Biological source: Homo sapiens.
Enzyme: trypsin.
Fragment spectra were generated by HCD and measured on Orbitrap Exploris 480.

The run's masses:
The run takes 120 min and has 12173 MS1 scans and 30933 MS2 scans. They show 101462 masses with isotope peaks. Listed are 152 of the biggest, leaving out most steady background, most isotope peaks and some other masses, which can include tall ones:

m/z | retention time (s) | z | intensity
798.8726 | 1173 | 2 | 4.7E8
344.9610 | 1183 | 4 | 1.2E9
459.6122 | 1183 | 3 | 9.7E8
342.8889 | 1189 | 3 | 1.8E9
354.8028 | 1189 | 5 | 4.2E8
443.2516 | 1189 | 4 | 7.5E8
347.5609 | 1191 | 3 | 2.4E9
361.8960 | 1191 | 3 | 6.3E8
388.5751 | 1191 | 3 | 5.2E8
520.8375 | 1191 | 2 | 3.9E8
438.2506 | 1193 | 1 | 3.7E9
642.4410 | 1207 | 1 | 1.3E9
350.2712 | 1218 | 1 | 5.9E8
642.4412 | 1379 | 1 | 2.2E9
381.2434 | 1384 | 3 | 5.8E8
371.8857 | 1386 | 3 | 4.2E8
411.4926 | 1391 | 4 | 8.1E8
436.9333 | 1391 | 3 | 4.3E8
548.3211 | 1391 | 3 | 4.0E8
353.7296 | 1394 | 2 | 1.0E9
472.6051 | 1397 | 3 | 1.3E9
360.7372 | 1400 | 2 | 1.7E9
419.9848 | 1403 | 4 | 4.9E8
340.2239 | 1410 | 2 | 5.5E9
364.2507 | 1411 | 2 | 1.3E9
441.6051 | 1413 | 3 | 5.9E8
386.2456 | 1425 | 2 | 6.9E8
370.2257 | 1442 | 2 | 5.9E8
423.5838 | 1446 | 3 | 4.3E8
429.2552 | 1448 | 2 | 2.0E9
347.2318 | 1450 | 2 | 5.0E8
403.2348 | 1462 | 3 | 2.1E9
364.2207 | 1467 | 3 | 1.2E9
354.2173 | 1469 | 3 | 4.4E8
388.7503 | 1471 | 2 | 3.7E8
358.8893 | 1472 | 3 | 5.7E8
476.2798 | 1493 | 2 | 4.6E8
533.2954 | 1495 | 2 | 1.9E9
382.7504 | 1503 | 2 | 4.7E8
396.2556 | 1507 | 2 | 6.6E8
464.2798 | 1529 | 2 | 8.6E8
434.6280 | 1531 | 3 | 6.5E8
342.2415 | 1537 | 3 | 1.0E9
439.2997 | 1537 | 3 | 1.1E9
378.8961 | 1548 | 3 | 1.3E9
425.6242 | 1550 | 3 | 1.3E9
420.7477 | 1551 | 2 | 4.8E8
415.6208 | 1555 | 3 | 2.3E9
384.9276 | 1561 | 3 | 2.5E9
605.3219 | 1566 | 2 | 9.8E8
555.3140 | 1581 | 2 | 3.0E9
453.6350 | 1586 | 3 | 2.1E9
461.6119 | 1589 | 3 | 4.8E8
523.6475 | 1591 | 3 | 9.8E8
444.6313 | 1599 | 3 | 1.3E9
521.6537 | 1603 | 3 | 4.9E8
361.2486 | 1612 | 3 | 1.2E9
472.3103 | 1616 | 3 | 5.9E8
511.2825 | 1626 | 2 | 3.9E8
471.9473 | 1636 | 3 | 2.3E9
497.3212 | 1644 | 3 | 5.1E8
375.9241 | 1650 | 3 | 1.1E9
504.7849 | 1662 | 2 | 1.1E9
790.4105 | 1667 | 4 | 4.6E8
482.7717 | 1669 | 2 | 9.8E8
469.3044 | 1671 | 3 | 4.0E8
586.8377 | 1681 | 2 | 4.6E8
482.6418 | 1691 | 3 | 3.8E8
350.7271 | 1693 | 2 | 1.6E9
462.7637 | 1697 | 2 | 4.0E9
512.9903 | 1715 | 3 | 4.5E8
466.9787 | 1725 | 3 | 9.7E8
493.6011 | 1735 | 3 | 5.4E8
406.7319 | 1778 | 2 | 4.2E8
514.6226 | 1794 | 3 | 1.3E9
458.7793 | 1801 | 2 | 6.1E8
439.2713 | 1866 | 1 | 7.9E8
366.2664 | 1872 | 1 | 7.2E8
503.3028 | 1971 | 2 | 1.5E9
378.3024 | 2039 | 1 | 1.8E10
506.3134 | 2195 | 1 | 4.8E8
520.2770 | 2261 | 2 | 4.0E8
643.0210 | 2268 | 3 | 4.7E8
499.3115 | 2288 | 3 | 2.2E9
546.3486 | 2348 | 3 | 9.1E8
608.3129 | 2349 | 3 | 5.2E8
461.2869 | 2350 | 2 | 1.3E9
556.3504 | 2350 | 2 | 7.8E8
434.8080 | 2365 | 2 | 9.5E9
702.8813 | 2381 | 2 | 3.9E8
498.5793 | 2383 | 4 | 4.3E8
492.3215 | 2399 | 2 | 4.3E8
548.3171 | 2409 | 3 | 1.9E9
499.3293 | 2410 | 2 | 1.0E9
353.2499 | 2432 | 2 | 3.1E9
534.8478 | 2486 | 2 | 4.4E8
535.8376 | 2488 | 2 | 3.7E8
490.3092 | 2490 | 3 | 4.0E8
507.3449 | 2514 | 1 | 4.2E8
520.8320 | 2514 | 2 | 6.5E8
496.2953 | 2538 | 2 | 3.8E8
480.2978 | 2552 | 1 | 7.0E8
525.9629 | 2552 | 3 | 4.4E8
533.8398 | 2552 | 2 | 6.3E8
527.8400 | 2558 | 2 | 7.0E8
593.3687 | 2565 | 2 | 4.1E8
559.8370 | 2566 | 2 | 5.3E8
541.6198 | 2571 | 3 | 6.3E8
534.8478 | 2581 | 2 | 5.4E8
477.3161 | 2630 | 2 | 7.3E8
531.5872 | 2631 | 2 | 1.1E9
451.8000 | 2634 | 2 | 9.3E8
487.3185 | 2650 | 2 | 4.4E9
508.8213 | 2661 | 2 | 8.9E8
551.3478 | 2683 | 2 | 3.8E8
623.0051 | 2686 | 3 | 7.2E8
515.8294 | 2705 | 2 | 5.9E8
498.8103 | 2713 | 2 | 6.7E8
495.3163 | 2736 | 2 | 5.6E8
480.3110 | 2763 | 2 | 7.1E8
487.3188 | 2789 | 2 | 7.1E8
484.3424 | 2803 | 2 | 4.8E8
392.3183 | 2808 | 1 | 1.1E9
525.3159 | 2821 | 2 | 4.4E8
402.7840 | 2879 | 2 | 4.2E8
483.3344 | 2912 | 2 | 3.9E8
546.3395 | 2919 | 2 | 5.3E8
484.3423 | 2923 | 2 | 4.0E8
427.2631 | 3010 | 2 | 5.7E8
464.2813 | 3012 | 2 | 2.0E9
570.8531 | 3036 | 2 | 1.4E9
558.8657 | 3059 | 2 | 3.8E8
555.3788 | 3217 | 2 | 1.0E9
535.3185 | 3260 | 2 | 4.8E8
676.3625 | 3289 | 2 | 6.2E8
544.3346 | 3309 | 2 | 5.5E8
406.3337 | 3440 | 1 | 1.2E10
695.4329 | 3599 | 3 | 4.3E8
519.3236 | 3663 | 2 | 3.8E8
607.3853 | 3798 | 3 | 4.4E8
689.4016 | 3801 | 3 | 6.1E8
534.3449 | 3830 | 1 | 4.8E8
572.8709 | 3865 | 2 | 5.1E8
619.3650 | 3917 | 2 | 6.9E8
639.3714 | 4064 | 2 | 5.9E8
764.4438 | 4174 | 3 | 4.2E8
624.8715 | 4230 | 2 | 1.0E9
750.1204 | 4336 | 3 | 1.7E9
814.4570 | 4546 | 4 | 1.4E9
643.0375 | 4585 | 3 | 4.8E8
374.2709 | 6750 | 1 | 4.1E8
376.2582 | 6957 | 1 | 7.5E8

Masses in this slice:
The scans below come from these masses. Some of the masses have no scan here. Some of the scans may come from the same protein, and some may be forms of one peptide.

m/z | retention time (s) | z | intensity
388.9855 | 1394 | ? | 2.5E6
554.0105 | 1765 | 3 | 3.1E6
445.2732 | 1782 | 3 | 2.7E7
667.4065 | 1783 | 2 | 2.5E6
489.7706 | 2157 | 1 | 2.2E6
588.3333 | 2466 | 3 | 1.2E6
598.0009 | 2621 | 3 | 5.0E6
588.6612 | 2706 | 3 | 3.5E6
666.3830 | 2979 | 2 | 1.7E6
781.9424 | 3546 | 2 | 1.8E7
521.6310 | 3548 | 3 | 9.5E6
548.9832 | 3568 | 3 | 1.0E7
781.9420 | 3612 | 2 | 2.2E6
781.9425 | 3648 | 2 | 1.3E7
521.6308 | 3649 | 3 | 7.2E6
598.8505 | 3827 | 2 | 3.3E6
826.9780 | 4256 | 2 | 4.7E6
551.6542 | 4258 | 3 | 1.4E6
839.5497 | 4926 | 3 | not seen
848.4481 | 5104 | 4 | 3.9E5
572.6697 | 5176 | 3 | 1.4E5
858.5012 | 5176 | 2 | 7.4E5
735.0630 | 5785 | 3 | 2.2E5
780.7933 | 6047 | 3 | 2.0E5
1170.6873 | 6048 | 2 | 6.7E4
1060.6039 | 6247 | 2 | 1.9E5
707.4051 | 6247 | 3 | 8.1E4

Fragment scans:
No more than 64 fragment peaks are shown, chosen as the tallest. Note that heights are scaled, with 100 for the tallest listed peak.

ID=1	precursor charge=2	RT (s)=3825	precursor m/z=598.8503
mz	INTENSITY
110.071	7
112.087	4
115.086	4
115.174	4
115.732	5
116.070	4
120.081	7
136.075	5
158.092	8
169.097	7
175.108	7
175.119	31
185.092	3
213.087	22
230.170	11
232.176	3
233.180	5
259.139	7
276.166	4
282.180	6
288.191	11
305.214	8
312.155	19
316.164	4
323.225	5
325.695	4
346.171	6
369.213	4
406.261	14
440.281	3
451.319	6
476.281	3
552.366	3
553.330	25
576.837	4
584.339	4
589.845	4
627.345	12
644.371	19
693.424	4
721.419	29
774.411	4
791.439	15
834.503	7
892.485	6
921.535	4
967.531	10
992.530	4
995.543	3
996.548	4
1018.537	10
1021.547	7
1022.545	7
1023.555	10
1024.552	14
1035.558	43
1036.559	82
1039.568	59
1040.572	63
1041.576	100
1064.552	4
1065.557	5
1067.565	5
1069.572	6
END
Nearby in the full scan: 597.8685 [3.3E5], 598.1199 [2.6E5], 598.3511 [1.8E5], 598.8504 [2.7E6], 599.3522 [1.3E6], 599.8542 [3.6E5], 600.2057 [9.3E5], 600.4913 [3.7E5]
Assignments:
175.119  y(1) +R
276.166  y(2) +T
476.281  y(4) +LS
644.371  y(6) +PA
791.439  y(7) +F
406.261  b(1) +(tmtpro)-T
553.330  b(2) +F
721.419  b(4) +PA
834.503  b(5) +L
921.535  b(6) +S
158.092  y(1)-NH3
259.139  y(2)-NH3
346.171  y(3)-NH3
627.345  y(6)-NH3
774.411  y(7)-NH3
693.424  a(4)
589.845  parent-H2O 2+
282.180  internal PAL
316.164  internal FPA
369.213  internal PALS
112.087  immonium R-NH3
120.081  immonium F
305.214  tag ion
First choice: (tmtpro)-TFPALSTR (confidence 99%)
From: Neuropilin-1 (NRP1, O14786)

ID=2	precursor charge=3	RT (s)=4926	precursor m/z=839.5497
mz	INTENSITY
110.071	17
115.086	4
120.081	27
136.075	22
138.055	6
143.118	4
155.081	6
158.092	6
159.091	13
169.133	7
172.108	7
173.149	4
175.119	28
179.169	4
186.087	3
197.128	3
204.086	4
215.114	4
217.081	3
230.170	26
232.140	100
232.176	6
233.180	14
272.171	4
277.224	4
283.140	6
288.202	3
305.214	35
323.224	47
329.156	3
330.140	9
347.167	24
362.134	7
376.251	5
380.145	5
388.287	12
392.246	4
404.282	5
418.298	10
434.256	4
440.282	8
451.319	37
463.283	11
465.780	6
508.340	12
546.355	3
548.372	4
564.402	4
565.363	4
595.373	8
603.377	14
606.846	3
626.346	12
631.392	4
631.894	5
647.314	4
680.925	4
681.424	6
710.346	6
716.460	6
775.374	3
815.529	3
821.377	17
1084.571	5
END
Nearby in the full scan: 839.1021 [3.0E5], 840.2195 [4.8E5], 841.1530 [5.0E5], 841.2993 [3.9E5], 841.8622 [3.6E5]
Assignments: none
First choice: no reliable match

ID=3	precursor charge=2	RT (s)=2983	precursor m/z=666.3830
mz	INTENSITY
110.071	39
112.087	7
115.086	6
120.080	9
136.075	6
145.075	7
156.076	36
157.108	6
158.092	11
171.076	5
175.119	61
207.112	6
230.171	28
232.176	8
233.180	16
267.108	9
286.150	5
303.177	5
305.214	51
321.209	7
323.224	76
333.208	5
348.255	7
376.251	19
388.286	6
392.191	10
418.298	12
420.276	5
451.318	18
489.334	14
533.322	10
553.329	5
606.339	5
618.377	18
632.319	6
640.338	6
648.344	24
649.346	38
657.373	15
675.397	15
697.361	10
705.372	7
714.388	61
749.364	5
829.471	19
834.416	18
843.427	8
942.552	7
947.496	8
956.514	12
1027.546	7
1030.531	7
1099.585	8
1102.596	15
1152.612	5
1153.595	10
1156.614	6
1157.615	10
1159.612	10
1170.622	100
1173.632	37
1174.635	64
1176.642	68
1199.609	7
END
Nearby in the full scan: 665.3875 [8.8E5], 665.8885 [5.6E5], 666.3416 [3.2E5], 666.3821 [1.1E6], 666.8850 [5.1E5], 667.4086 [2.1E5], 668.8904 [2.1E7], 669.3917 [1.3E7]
Assignments:
175.119  y(1) +R
303.177  y(2) +Q
657.373  y(6)
714.388  y(7) +G
843.427  y(8) +E
956.514  y(9) +L
376.251  b(1) +(tmtpro)-A
489.334  b(2) +L
618.377  b(3) +E
675.397  b(4) +G
829.471  b(6) +PG
942.552  b(7) +L
157.108  y(1)-H2O
158.092  y(1)-NH3
286.150  y(2)-NH3
640.338  y(6)-NH3
697.361  y(7)-NH3
348.255  a(1)
112.087  immonium R-NH3
305.214  tag ion
First choice: (tmtpro)-ALEGPGLSQR (confidence 99%)
From: Thrombospondin-2 (THBS2, P35442)

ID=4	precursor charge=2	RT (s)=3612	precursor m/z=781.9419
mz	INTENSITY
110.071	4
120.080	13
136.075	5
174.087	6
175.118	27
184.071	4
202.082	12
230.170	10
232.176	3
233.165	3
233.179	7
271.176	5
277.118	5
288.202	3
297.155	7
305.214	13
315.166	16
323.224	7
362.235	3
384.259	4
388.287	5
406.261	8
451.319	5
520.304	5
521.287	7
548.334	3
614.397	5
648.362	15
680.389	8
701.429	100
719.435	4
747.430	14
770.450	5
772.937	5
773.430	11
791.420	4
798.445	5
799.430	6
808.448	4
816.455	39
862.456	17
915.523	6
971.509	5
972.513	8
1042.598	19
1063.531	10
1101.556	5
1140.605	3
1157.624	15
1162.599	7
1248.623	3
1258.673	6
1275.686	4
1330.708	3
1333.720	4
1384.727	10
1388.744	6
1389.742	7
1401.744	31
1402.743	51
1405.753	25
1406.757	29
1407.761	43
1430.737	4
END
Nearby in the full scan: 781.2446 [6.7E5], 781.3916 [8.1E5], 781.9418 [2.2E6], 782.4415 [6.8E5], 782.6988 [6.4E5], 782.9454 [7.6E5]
Assignments:
175.118  y(1) +R
288.202  y(2) +L
614.397  y(6)
701.429  y(7) +S
816.455  y(8) +N(deam)
915.523  y(9) +V
1157.624  y(11) +NQ
406.261  b(1) +(tmtpro)-T
520.304  b(2) +N
648.362  b(3) +Q
747.430  b(4) +V
862.456  b(5) +N(deam)
1063.531  b(8) +SGG
1162.599  b(9) +V
1275.686  b(10) +L
271.176  y(2)-NH3
384.259  y(3)-NH3
798.445  y(8)-H2O
799.430  y(8)-NH3
1140.605  y(11)-NH3
719.435  a(4)
772.937  parent-H2O 2+
773.430  parent-NH3 2+
184.071  internal SGG-H2O
202.082  internal SGG
305.214  tag ion
First choice: (tmtpro)-TNQVN(deam)SGGVLLR (confidence 99%)
From: Complement C1q subcomponent subunit C (C1QC, P02747)

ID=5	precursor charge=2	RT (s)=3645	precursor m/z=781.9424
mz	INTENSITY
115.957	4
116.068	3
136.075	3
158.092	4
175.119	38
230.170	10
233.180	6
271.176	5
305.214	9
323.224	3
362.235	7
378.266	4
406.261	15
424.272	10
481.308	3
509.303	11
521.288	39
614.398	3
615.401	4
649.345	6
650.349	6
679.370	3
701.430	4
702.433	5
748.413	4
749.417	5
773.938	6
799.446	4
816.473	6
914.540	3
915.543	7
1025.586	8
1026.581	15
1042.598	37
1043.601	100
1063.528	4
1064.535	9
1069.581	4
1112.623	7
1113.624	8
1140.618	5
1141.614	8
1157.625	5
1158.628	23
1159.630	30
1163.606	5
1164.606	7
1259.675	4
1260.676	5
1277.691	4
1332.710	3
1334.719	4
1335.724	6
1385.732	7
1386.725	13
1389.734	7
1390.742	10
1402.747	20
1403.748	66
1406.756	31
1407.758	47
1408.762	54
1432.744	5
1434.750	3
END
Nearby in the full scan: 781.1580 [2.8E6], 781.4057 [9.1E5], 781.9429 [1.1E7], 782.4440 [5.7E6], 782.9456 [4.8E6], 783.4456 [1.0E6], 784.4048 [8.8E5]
The same precursor as scan 4. A modification may sit on another residue here, which would move the fragments between the two sites. Recurring here: scan 4's b(1), b(8), y(1), y(6), y(7) and y(11).
Assignments:
175.119  y(1) +R
614.398  y(6)
701.430  y(7) +S
914.540  y(9) +VN
1042.598  y(10) +Q
1157.625  y(11) +N(deam)
406.261  b(1) +(tmtpro)-T
521.288  b(2) +N(deam)
649.345  b(3) +Q
748.413  b(4) +V
1063.528  b(8)
158.092  y(1)-NH3
271.176  y(2)-NH3
378.266  a(1)
305.214  tag ion
First choice: (tmtpro)-TN(deam)QVNSGGVLLR (confidence 99%)
From: Complement C1q subcomponent subunit C (C1QC, P02747)

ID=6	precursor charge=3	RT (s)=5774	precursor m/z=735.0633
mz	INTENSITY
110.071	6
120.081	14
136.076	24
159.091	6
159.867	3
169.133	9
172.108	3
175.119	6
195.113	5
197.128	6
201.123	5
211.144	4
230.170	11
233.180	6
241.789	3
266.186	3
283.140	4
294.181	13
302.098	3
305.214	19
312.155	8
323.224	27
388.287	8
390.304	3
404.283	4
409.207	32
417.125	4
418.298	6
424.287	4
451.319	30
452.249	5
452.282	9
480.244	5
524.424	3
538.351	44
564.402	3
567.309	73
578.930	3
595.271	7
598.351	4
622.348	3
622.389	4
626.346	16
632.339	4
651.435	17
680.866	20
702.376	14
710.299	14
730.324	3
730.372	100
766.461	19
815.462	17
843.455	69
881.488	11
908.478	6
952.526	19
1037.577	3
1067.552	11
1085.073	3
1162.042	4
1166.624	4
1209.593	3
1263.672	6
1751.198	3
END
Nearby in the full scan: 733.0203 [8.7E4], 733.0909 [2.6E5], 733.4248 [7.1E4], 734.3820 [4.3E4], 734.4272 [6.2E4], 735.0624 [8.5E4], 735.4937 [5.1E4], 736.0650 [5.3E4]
Assignments:
451.319  y(1) +K(tmtpro)
538.351  y(2) +S
651.435  y(3) +L
766.461  y(4) +D
881.488  y(5) +D
952.526  y(6) +A
1067.552  y(7) +N(deam)
1166.624  y(8) +V
1263.672  y(9) +P
632.339  y(9) 2+
680.866  y(10) 2+ +P
452.282  b(1) +(tmtpro)-F
567.309  b(2) +D
730.372  b(3) +Y
843.455  b(4) +I
424.287  a(1)
702.376  a(3)
815.462  a(4)
169.133  internal PV-CO
195.113  internal PP
197.128  internal PV
201.123  internal LS
211.144  internal IP
294.181  internal PPV
302.098  internal N(deam)AD
312.155  internal PVN(deam)
409.207  internal PPVN(deam)
417.125  internal N(deam)ADD
480.244  internal PPVN(deam)A
595.271  internal PPVN(deam)AD
120.081  immonium F
136.076  immonium Y
305.214  tag ion
First choice: (tmtpro)-FDYIPPVN(deam)ADDLSK(tmtpro) (confidence 99%)
From: Thrombospondin-2 (THBS2, P35442)

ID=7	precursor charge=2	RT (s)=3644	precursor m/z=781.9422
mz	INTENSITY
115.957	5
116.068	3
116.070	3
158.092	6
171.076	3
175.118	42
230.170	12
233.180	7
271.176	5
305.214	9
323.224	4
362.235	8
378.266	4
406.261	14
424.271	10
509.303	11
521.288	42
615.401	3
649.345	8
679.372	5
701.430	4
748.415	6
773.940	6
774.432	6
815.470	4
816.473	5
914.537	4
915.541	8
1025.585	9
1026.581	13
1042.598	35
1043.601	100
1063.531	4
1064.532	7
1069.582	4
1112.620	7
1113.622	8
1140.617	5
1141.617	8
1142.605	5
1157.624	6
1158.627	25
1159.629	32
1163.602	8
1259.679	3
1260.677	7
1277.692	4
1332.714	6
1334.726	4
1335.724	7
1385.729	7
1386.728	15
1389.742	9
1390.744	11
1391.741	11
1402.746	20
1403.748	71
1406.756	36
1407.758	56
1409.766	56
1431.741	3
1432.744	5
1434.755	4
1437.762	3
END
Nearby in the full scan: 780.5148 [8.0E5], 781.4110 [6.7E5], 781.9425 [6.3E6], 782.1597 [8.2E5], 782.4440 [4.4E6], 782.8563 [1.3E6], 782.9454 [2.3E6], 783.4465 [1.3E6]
Same precursor as scan 5 and at about the same time. Shared peaks include scan 5's b(3), b(4), b(8), y(1), y(7), y(9), y(10) and y(11).
Assignments:
175.118  y(1) +R
701.430  y(7)
815.470  y(8) +N
914.537  y(9) +V
1042.598  y(10) +Q
1157.624  y(11) +N(deam)
406.261  b(1) +(tmtpro)-T
521.288  b(2) +N(deam)
649.345  b(3) +Q
748.415  b(4) +V
1063.531  b(8)
158.092  y(1)-NH3
271.176  y(2)-NH3
378.266  a(1)
305.214  tag ion
First choice: (tmtpro)-TN(deam)QVNSGGVLLR (confidence 99%)
From: Complement C1q subcomponent subunit C (C1QC, P02747)

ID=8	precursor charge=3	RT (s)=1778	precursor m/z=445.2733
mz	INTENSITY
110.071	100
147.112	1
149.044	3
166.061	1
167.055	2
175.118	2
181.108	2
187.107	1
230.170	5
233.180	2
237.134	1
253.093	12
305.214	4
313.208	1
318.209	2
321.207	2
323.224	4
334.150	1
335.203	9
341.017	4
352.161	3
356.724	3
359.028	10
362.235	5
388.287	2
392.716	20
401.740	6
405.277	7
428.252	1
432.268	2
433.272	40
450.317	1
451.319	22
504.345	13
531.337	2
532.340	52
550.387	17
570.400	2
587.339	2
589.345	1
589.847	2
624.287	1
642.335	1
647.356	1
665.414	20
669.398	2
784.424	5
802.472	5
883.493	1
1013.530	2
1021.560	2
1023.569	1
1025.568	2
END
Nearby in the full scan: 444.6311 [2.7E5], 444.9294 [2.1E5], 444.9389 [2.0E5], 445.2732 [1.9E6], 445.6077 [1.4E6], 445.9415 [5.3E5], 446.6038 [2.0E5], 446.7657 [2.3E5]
Assignments:
451.319  y(1) +K(tmtpro)
550.387  y(2) +V
665.414  y(3) +D
802.472  y(4) +H
401.740  y(4) 2+
362.235  b(1) +(tmtpro)-G
433.272  b(2) +A
532.340  b(3) +V
669.398  b(4) +H
335.203  b(4) 2+
784.424  b(5) +D
392.716  b(5) 2+
883.493  b(6) +V
405.277  a(2)
504.345  a(3)
237.134  internal VH
253.093  internal HD
352.161  internal VHD
110.071  immonium H
305.214  tag ion
First choice: (tmtpro)-GAVHDVK(tmtpro) (confidence 99%)
From: Dermcidin (DCD, P81605), a common contaminant

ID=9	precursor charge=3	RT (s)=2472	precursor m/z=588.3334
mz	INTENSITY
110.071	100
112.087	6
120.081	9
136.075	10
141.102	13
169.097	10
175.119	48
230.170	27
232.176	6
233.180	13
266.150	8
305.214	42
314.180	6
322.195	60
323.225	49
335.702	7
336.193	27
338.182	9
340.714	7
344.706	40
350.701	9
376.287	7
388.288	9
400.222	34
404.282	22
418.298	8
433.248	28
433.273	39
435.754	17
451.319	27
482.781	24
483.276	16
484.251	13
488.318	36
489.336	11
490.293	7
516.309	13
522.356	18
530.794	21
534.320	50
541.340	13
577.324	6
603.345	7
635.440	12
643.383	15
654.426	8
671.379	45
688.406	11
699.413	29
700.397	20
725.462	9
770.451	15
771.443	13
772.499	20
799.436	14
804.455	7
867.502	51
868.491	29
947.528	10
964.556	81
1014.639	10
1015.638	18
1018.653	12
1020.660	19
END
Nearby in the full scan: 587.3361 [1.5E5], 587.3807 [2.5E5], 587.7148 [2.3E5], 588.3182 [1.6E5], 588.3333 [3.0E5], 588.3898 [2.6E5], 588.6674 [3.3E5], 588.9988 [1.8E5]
Assignments:
175.119  y(1) +R
488.318  y(4) +SLI
699.413  y(6) +PN
770.451  y(7) +A
867.502  y(8) +P
964.556  y(9) +P
482.781  y(9) 2+
433.273  b(1) +(tmtpro)-Q
534.320  b(2) +T
671.379  b(3) +H
336.193  b(3) 2+
799.436  b(4) +Q
400.222  b(4) 2+
947.528  y(9)-NH3
516.309  b(2)-H2O
643.383  a(3)
771.443  a(4)
141.102  internal PA-CO
169.097  internal PA
266.150  internal PPA
110.071  immonium H
112.087  immonium R-NH3
305.214  tag ion
First choice: (tmtpro)-QTHQPPAPNSLIR (confidence 99%)
From: Complement C1q subcomponent subunit C (C1QC, P02747)

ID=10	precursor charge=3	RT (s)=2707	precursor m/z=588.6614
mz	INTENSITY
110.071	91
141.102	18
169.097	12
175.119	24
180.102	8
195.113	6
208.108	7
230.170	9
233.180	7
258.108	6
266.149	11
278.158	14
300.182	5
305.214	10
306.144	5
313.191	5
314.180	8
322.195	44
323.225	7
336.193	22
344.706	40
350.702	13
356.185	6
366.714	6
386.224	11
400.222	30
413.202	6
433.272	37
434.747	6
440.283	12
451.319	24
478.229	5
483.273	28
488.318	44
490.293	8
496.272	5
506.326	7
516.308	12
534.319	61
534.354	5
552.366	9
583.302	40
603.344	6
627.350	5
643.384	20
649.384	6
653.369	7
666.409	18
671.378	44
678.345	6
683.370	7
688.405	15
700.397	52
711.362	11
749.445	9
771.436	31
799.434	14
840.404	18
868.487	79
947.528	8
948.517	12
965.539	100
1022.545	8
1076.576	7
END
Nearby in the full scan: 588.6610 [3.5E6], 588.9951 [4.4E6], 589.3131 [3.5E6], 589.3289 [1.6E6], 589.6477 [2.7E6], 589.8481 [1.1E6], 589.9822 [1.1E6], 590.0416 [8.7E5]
Relative to scan 9, this peptide measures about 0.98 Da heavier. The peaks in common include that scan's b(1), b(2), b(3), b(3) 2+, b(4), b(4) 2+, y(1) and y(4). Moved by the same mass, divided by the ion's charge: scan 9's y(6) to 700.397, y(7) to 771.436, y(8) to 868.487, y(9) to 965.539, y(9) 2+ to 483.273.
Assignments:
175.119  y(1) +R
488.318  y(4) +SLI
603.344  y(5) +N(deam)
700.397  y(6) +P
350.702  y(6) 2+
771.436  y(7) +A
386.224  y(7) 2+
868.487  y(8) +P
434.747  y(8) 2+
965.539  y(9) +P
483.273  y(9) 2+
433.272  b(1) +(tmtpro)-Q
534.319  b(2) +T
671.378  b(3) +H
336.193  b(3) 2+
799.434  b(4) +Q
400.222  b(4) 2+
683.370  y(6)-NH3
947.528  y(9)-H2O
948.517  y(9)-NH3
1076.576  y(10)-NH3
516.308  b(2)-H2O
653.369  b(3)-H2O
506.326  a(2)
643.384  a(3)
141.102  internal PA-CO
169.097  internal PA
195.113  internal PP
266.149  internal PPA
413.202  internal PN(deam)SL
478.229  internal PPAPN(deam)
110.071  immonium H
305.214  tag ion
First choice: (tmtpro)-QTHQPPAPN(deam)SLIR (confidence 99%)
From: Complement C1q subcomponent subunit C (C1QC, P02747)

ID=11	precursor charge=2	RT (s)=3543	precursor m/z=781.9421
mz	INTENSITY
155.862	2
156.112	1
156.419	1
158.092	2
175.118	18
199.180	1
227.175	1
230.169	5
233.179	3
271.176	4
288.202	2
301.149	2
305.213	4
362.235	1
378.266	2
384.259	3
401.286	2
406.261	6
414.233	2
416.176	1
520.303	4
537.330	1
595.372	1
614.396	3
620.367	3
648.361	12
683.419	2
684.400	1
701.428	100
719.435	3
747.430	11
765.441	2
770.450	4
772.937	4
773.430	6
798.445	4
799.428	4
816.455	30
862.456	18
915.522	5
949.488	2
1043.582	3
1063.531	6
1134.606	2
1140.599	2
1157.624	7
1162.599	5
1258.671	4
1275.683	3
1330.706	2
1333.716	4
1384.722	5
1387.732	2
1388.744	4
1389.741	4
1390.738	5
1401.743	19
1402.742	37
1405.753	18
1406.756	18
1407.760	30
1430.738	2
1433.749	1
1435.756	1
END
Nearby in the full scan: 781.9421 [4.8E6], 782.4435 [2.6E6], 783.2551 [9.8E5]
The same precursor as scan 7, but 2 min earlier. A modification may sit on another residue here, which would move the fragments between the two sites. Recurring here: that scan's b(1), b(8), y(1), y(7) and y(11).
Assignments:
175.118  y(1) +R
288.202  y(2) +L
401.286  y(3) +L
614.396  y(6) +GGV
701.428  y(7) +S
816.455  y(8) +N(deam)
915.522  y(9) +V
1043.582  y(10) +Q
1157.624  y(11) +N
406.261  b(1) +(tmtpro)-T
520.303  b(2) +N
648.361  b(3) +Q
747.430  b(4) +V
862.456  b(5) +N(deam)
949.488  b(6) +S
1063.531  b(8) +GG
1162.599  b(9) +V
1275.683  b(10) +L
158.092  y(1)-NH3
271.176  y(2)-NH3
384.259  y(3)-NH3
683.419  y(7)-H2O
684.400  y(7)-NH3
798.445  y(8)-H2O
799.428  y(8)-NH3
1140.599  y(11)-NH3
378.266  a(1)
620.367  a(3)
719.435  a(4)
1134.606  a(9)
772.937  parent-H2O 2+
773.430  parent-NH3 2+
199.180  internal LL-CO
227.175  internal LL
301.149  internal SGGV
305.213  tag ion
First choice: (tmtpro)-TNQVN(deam)SGGVLLR (confidence 99%)
From: Complement C1q subcomponent subunit C (C1QC, P02747)

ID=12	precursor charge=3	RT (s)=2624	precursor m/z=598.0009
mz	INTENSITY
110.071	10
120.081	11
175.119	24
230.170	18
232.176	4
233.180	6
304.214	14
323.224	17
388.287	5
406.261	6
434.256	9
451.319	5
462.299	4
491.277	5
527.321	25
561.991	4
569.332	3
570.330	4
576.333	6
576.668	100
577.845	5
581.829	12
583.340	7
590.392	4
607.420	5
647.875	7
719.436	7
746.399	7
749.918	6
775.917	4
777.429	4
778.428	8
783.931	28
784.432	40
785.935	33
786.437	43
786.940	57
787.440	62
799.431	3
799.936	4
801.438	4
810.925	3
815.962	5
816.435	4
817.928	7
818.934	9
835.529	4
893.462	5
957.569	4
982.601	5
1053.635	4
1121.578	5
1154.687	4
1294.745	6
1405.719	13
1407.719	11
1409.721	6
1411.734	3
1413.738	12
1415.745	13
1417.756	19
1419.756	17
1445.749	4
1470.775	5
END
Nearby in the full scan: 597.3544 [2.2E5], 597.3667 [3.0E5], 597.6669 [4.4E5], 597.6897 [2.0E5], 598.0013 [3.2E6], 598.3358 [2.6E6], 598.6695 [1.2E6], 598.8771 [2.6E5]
Assignments:
175.119  y(1) +R
607.420  y(2) +K(tmtpro)
304.214  y(2) 2+
835.529  y(4) +VE
982.601  y(5) +F
1053.635  y(6) +A
527.321  y(6) 2+
1154.687  y(7) +T
577.845  y(7) 2+
434.256  b(1) +(tmtpro)-E
491.277  b(2) +G
590.392  y(2)-NH3
719.436  y(3)-NH3
569.332  y(7)-NH3 2+
1294.745  y(9)-CH4SO
746.399  b(5)-CH4SO
893.462  b(6)-CH4SO
1121.578  b(8)-CH4SO
406.261  a(1)
576.668  parent-CH4SO 3+
120.081  immonium F
First choice: (tmtpro)-EGM(ox)TAFVEK(tmtpro)R (confidence 99%)
From: Enoyl-CoA hydratase, mitochondrial (ECHS1, P30084)

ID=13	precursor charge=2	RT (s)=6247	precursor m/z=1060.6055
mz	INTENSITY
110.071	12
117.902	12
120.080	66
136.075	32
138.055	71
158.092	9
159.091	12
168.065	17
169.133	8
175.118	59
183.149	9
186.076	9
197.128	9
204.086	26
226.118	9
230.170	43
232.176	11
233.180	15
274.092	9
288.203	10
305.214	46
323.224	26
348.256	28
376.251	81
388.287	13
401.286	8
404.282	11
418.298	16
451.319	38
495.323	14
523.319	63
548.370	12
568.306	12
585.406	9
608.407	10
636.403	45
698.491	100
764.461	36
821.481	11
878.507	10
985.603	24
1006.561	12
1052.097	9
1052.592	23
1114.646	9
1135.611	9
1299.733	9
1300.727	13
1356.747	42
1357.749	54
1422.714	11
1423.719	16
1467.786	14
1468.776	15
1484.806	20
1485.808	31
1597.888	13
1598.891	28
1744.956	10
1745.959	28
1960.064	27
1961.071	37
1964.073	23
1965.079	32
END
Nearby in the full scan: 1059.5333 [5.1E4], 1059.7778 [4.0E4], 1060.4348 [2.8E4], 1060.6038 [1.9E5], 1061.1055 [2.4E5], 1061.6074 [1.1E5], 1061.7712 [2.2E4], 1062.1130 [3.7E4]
Assignments:
175.118  y(1) +R
288.203  y(2) +L
401.286  y(3) +L
585.406  y(5) +AL
698.491  y(6) +I
985.603  y(9) +ATD
1114.646  y(10) +E
1299.733  y(12) +GQ
1356.747  y(13) +G
1484.806  y(14) +Q
1597.888  y(15) +L
1744.956  y(16) +F
376.251  b(1) +(tmtpro)-A
523.319  b(2) +F
636.403  b(3) +L
764.461  b(4) +Q
821.481  b(5) +G
878.507  b(6) +G
1006.561  b(7) +Q
1135.611  b(8) +E
1422.714  b(11) +ATD
158.092  y(1)-NH3
1467.786  y(14)-NH3
348.256  a(1)
495.323  a(2)
608.407  a(3)
1052.097  parent-NH3 2+
120.080  immonium F
305.214  tag ion
1300.727  y(12) isotope
1357.749  y(13) isotope
1423.719  b(11) isotope
1485.808  y(14) isotope
First choice: (tmtpro)-AFLQGGQEATDIALLLR (confidence 99%)
From: Dynactin subunit 1 (DCTN1, Q14203)

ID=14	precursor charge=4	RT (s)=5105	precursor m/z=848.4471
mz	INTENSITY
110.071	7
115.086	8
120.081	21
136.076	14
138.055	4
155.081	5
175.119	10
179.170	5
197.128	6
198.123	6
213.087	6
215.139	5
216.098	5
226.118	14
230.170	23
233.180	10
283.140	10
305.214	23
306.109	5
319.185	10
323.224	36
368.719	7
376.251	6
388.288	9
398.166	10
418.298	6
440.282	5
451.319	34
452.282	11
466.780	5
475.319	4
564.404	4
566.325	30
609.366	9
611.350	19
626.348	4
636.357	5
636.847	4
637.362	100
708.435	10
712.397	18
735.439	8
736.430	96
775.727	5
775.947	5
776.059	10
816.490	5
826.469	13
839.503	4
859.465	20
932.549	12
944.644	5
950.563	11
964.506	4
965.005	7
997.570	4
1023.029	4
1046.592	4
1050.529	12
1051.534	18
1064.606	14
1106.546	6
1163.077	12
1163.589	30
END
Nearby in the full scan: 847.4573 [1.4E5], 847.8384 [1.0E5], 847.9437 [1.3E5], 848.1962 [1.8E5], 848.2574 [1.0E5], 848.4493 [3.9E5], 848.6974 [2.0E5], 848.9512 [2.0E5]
Assignments: none
First choice: no reliable match

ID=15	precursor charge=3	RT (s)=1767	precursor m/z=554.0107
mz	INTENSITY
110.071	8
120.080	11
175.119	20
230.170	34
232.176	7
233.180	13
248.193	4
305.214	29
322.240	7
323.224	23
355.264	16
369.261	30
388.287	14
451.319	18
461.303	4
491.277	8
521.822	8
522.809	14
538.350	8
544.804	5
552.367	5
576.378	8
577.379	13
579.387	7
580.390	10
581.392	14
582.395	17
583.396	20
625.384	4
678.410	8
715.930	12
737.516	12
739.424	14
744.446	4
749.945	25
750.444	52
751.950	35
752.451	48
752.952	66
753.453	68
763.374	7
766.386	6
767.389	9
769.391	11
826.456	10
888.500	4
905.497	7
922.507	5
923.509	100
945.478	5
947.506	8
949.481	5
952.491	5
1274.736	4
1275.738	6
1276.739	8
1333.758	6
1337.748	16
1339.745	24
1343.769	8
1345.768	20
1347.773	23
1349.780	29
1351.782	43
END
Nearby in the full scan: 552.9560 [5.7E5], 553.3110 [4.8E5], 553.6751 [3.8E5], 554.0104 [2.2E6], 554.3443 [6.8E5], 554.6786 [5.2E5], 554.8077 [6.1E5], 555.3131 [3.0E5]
Assignments:
451.319  y(1) +K(tmtpro)
538.350  y(2) +S
625.384  y(3) +S
739.424  y(5) +GG
826.456  y(6) +S
923.509  y(7) +P
737.516  b(1) +(tmtpro)-K(tmtpro)
369.261  b(1) 2+
461.303  b(3) 2+ +PS
905.497  y(7)-H2O
305.214  tag ion
First choice: (tmtpro)-K(tmtpro)PSGGSSK(tmtpro) (confidence 99%)
From: Heterochromatin protein 1-binding protein 3 (HP1BP3, Q5SSJ5)

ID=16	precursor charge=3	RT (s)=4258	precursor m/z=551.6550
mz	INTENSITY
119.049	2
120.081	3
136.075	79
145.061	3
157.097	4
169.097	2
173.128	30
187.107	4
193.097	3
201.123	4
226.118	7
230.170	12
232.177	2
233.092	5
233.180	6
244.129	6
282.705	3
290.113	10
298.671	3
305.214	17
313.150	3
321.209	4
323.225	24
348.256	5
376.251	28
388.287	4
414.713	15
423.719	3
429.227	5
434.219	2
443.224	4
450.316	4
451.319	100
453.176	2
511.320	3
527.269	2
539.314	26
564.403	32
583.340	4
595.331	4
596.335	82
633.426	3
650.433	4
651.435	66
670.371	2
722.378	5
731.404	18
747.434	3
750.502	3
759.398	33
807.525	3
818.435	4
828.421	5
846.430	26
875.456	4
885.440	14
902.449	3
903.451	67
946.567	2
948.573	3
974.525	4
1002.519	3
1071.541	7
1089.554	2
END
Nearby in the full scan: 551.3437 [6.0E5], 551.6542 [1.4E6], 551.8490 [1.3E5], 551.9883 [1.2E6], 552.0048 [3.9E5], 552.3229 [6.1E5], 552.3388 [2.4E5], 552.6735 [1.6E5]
Assignments:
451.319  y(1) +K(tmtpro)
564.403  y(2) +L
282.705  y(2) 2+
651.435  y(3) +S
750.502  y(4) +V
807.525  y(5) +G
376.251  b(1) +(tmtpro)-A
539.314  b(2) +Y
596.335  b(3) +G
759.398  b(4) +Y
846.430  b(5) +S
903.451  b(6) +G
1002.519  b(7) +V
1089.554  b(8) +S
633.426  y(3)-H2O
828.421  b(5)-H2O
885.440  b(6)-H2O
1071.541  b(8)-H2O
348.256  a(1)
511.320  a(2)
731.404  a(4)
818.435  a(5)
875.456  a(6)
974.525  a(7)
145.061  internal SG
157.097  internal GV
169.097  internal VS-H2O
173.128  internal SL-CO
187.107  internal VS
201.123  internal SL
226.118  internal SGV-H2O
244.129  internal SGV
136.075  immonium Y
305.214  tag ion
First choice: (tmtpro)-AYGYSGVSLK(tmtpro) (confidence 99%)
From: Thrombospondin-2 (THBS2, P35442)

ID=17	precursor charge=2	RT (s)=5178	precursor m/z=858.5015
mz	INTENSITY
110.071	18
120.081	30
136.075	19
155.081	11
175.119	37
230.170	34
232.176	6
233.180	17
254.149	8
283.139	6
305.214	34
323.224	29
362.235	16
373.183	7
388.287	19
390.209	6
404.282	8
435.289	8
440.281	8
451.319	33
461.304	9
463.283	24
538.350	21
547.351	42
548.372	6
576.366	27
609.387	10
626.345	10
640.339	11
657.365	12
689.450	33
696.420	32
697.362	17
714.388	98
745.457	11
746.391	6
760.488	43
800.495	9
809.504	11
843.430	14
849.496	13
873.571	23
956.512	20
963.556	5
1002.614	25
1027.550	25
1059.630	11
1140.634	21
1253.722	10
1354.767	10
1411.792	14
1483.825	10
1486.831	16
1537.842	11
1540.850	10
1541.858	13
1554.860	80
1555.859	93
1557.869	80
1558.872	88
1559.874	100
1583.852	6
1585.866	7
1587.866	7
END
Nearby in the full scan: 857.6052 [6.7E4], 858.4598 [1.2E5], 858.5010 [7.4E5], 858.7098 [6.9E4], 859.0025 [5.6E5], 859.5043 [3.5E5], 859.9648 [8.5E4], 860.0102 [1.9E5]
Against scan 3, this peptide measures about 384.24 Da heavier. Recurring here: that scan's y(1), y(6), y(7), y(8) and y(9). Shifted by that mass: scan 3's b(1) to 760.488 (b(5) here), b(2) to 873.571 (b(6) here), b(3) to 1002.614 (b(7) here), b(4) to 1059.630 (b(8) here).
Assignments:
175.119  y(1) +R
390.209  y(3) +SQ
657.365  y(6) +PGL
714.388  y(7) +G
843.430  y(8) +E
956.512  y(9) +L
1027.550  y(10) +A
1140.634  y(11) +L
1253.722  y(12) +L
1354.767  y(13) +T
362.235  b(1) +(tmtpro)-G
463.283  b(2) +T
576.366  b(3) +L
689.450  b(4) +L
760.488  b(5) +A
873.571  b(6) +L
1002.614  b(7) +E
1059.630  b(8) +G
373.183  y(3)-NH3
640.339  y(6)-NH3
697.362  y(7)-NH3
435.289  a(2)
548.372  a(3)
849.496  parent-H2O 2+
305.214  tag ion
First choice: (tmtpro)-GTLLALEGPGLSQR (confidence 99%)
From: Thrombospondin-2 (THBS2, P35442)

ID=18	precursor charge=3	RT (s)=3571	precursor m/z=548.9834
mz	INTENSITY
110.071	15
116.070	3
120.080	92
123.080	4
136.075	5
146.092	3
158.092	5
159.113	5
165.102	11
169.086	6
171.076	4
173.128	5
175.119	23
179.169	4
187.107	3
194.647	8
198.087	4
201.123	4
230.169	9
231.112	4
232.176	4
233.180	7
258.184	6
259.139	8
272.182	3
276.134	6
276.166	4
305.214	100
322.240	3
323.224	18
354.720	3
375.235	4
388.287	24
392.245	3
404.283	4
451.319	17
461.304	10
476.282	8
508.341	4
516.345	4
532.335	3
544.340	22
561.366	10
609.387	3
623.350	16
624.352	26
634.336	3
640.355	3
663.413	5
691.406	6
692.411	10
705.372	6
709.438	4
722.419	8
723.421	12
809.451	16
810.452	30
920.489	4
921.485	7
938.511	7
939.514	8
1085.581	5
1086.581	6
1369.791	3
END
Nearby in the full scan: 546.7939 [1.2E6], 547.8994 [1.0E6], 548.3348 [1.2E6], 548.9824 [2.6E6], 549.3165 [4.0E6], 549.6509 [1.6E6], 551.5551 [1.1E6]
Assignments:
175.119  y(1) +R
276.166  y(2) +T
375.235  y(3) +V
476.282  y(4) +T
623.350  y(5) +F
722.419  y(6) +V
809.451  y(7) +S
561.366  b(2) +QK(tmtpro)
354.720  b(3) 2+ +F
158.092  y(1)-NH3
259.139  y(2)-NH3
920.489  y(8)-NH3
544.340  b(2)-NH3
272.182  b(2)-H2O 2+
691.406  b(3)-NH3
120.080  immonium F
305.214  tag ion
First choice: QK(tmtpro)FQSVFTVTR (confidence 99%)
From: Complement C1q subcomponent subunit C (C1QC, P02747)

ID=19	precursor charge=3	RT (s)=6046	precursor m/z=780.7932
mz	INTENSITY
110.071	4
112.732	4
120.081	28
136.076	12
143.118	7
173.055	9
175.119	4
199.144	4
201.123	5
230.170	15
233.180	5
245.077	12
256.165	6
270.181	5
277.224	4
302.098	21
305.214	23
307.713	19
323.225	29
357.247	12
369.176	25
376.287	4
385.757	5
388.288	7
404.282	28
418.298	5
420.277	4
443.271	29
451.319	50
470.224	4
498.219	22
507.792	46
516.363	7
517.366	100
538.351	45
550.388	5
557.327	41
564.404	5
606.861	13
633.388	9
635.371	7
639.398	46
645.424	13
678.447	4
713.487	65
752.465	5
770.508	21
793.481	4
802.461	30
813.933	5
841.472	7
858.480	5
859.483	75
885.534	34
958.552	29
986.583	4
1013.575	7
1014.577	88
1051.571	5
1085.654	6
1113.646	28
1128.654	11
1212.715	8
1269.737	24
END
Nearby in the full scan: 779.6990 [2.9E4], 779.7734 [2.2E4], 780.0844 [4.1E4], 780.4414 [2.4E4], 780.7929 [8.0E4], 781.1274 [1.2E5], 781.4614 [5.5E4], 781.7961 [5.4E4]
Assignments:
451.319  y(1) +K(tmtpro)
538.351  y(2) +S
639.398  y(3) +T
802.461  y(4) +Y
859.483  y(5) +G
958.552  y(6) +V
1128.654  y(8) +GI
404.282  b(1) +(tmtpro)-V
517.366  b(2) +L
713.487  b(4) +PV
770.508  b(5) +G
885.534  b(6) +D
1014.577  b(7) +E
1113.646  b(8) +V
1212.715  b(9) +V
1269.737  b(10) +G
841.472  y(5)-H2O
376.287  a(1)
986.583  a(7)
1085.654  a(8)
173.055  internal GD
199.144  internal VV
245.077  internal DE
256.165  internal VVG
270.181  internal VGI
302.098  internal GDE
369.176  internal PVGD
498.219  internal PVGDE
136.076  immonium Y
305.214  tag ion
First choice: (tmtpro)-VLPVGDEVVGIVGYTSK(tmtpro) (confidence 99%)
From: 5'-nucleotidase (NT5E, P21589)

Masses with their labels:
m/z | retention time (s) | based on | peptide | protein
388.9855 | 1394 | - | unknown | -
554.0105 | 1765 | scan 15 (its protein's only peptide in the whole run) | (tmtpro)-K(tmtpro)PSGGSSK(tmtpro) | HP1BP3 (rests on one peptide)
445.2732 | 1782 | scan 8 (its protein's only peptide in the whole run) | (tmtpro)-GAVHDVK(tmtpro) | DCD, a contaminant (rests on one peptide)
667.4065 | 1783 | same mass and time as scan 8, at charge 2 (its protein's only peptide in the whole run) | (tmtpro)-GAVHDVK(tmtpro) | DCD, a contaminant (rests on one peptide)
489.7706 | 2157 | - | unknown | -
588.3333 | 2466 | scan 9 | (tmtpro)-QTHQPPAPNSLIR | C1QC
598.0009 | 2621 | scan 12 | (tmtpro)-EGM(ox)TAFVEK(tmtpro)R | ECHS1
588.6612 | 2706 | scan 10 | (tmtpro)-QTHQPPAPN(deam)SLIR | C1QC
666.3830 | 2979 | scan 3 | (tmtpro)-ALEGPGLSQR | THBS2
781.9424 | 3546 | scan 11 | (tmtpro)-TNQVN(deam)SGGVLLR | C1QC
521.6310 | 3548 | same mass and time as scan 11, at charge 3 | (tmtpro)-TNQVN(deam)SGGVLLR | C1QC
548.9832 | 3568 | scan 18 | QK(tmtpro)FQSVFTVTR | C1QC
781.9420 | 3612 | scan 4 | (tmtpro)-TNQVN(deam)SGGVLLR | C1QC
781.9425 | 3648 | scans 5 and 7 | (tmtpro)-TN(deam)QVNSGGVLLR | C1QC
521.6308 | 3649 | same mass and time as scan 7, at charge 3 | (tmtpro)-TN(deam)QVNSGGVLLR | C1QC
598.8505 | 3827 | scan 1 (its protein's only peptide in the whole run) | (tmtpro)-TFPALSTR | NRP1 (rests on one peptide)
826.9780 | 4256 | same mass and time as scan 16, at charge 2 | (tmtpro)-AYGYSGVSLK(tmtpro) | THBS2
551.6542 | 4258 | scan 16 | (tmtpro)-AYGYSGVSLK(tmtpro) | THBS2
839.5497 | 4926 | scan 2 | unknown | -
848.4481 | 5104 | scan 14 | unknown | -
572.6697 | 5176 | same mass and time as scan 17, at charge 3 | (tmtpro)-GTLLALEGPGLSQR | THBS2
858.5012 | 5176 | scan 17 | (tmtpro)-GTLLALEGPGLSQR | THBS2
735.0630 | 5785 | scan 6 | (tmtpro)-FDYIPPVN(deam)ADDLSK(tmtpro) | THBS2
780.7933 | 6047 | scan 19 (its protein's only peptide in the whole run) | (tmtpro)-VLPVGDEVVGIVGYTSK(tmtpro) | NT5E (rests on one peptide)
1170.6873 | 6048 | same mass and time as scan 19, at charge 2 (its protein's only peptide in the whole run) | (tmtpro)-VLPVGDEVVGIVGYTSK(tmtpro) | NT5E (rests on one peptide)
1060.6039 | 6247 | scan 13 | (tmtpro)-AFLQGGQEATDIALLLR | DCTN1
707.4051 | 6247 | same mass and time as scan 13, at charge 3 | (tmtpro)-AFLQGGQEATDIALLLR | DCTN1

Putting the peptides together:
- Scans 3, 6, 16 and 17: 4 peptides of Thrombospondin-2 (THBS2, P35442). These scans cover residues 60-73, 98-111 and 1057-1066 of its 1172 residues.
- Scans 4, 5, 7, 9, 10, 11 and 18: 3 peptides of Complement C1q subcomponent subunit C (C1QC, P02747). These scans cover residues 116-139 and 199-210 of its 245 residues.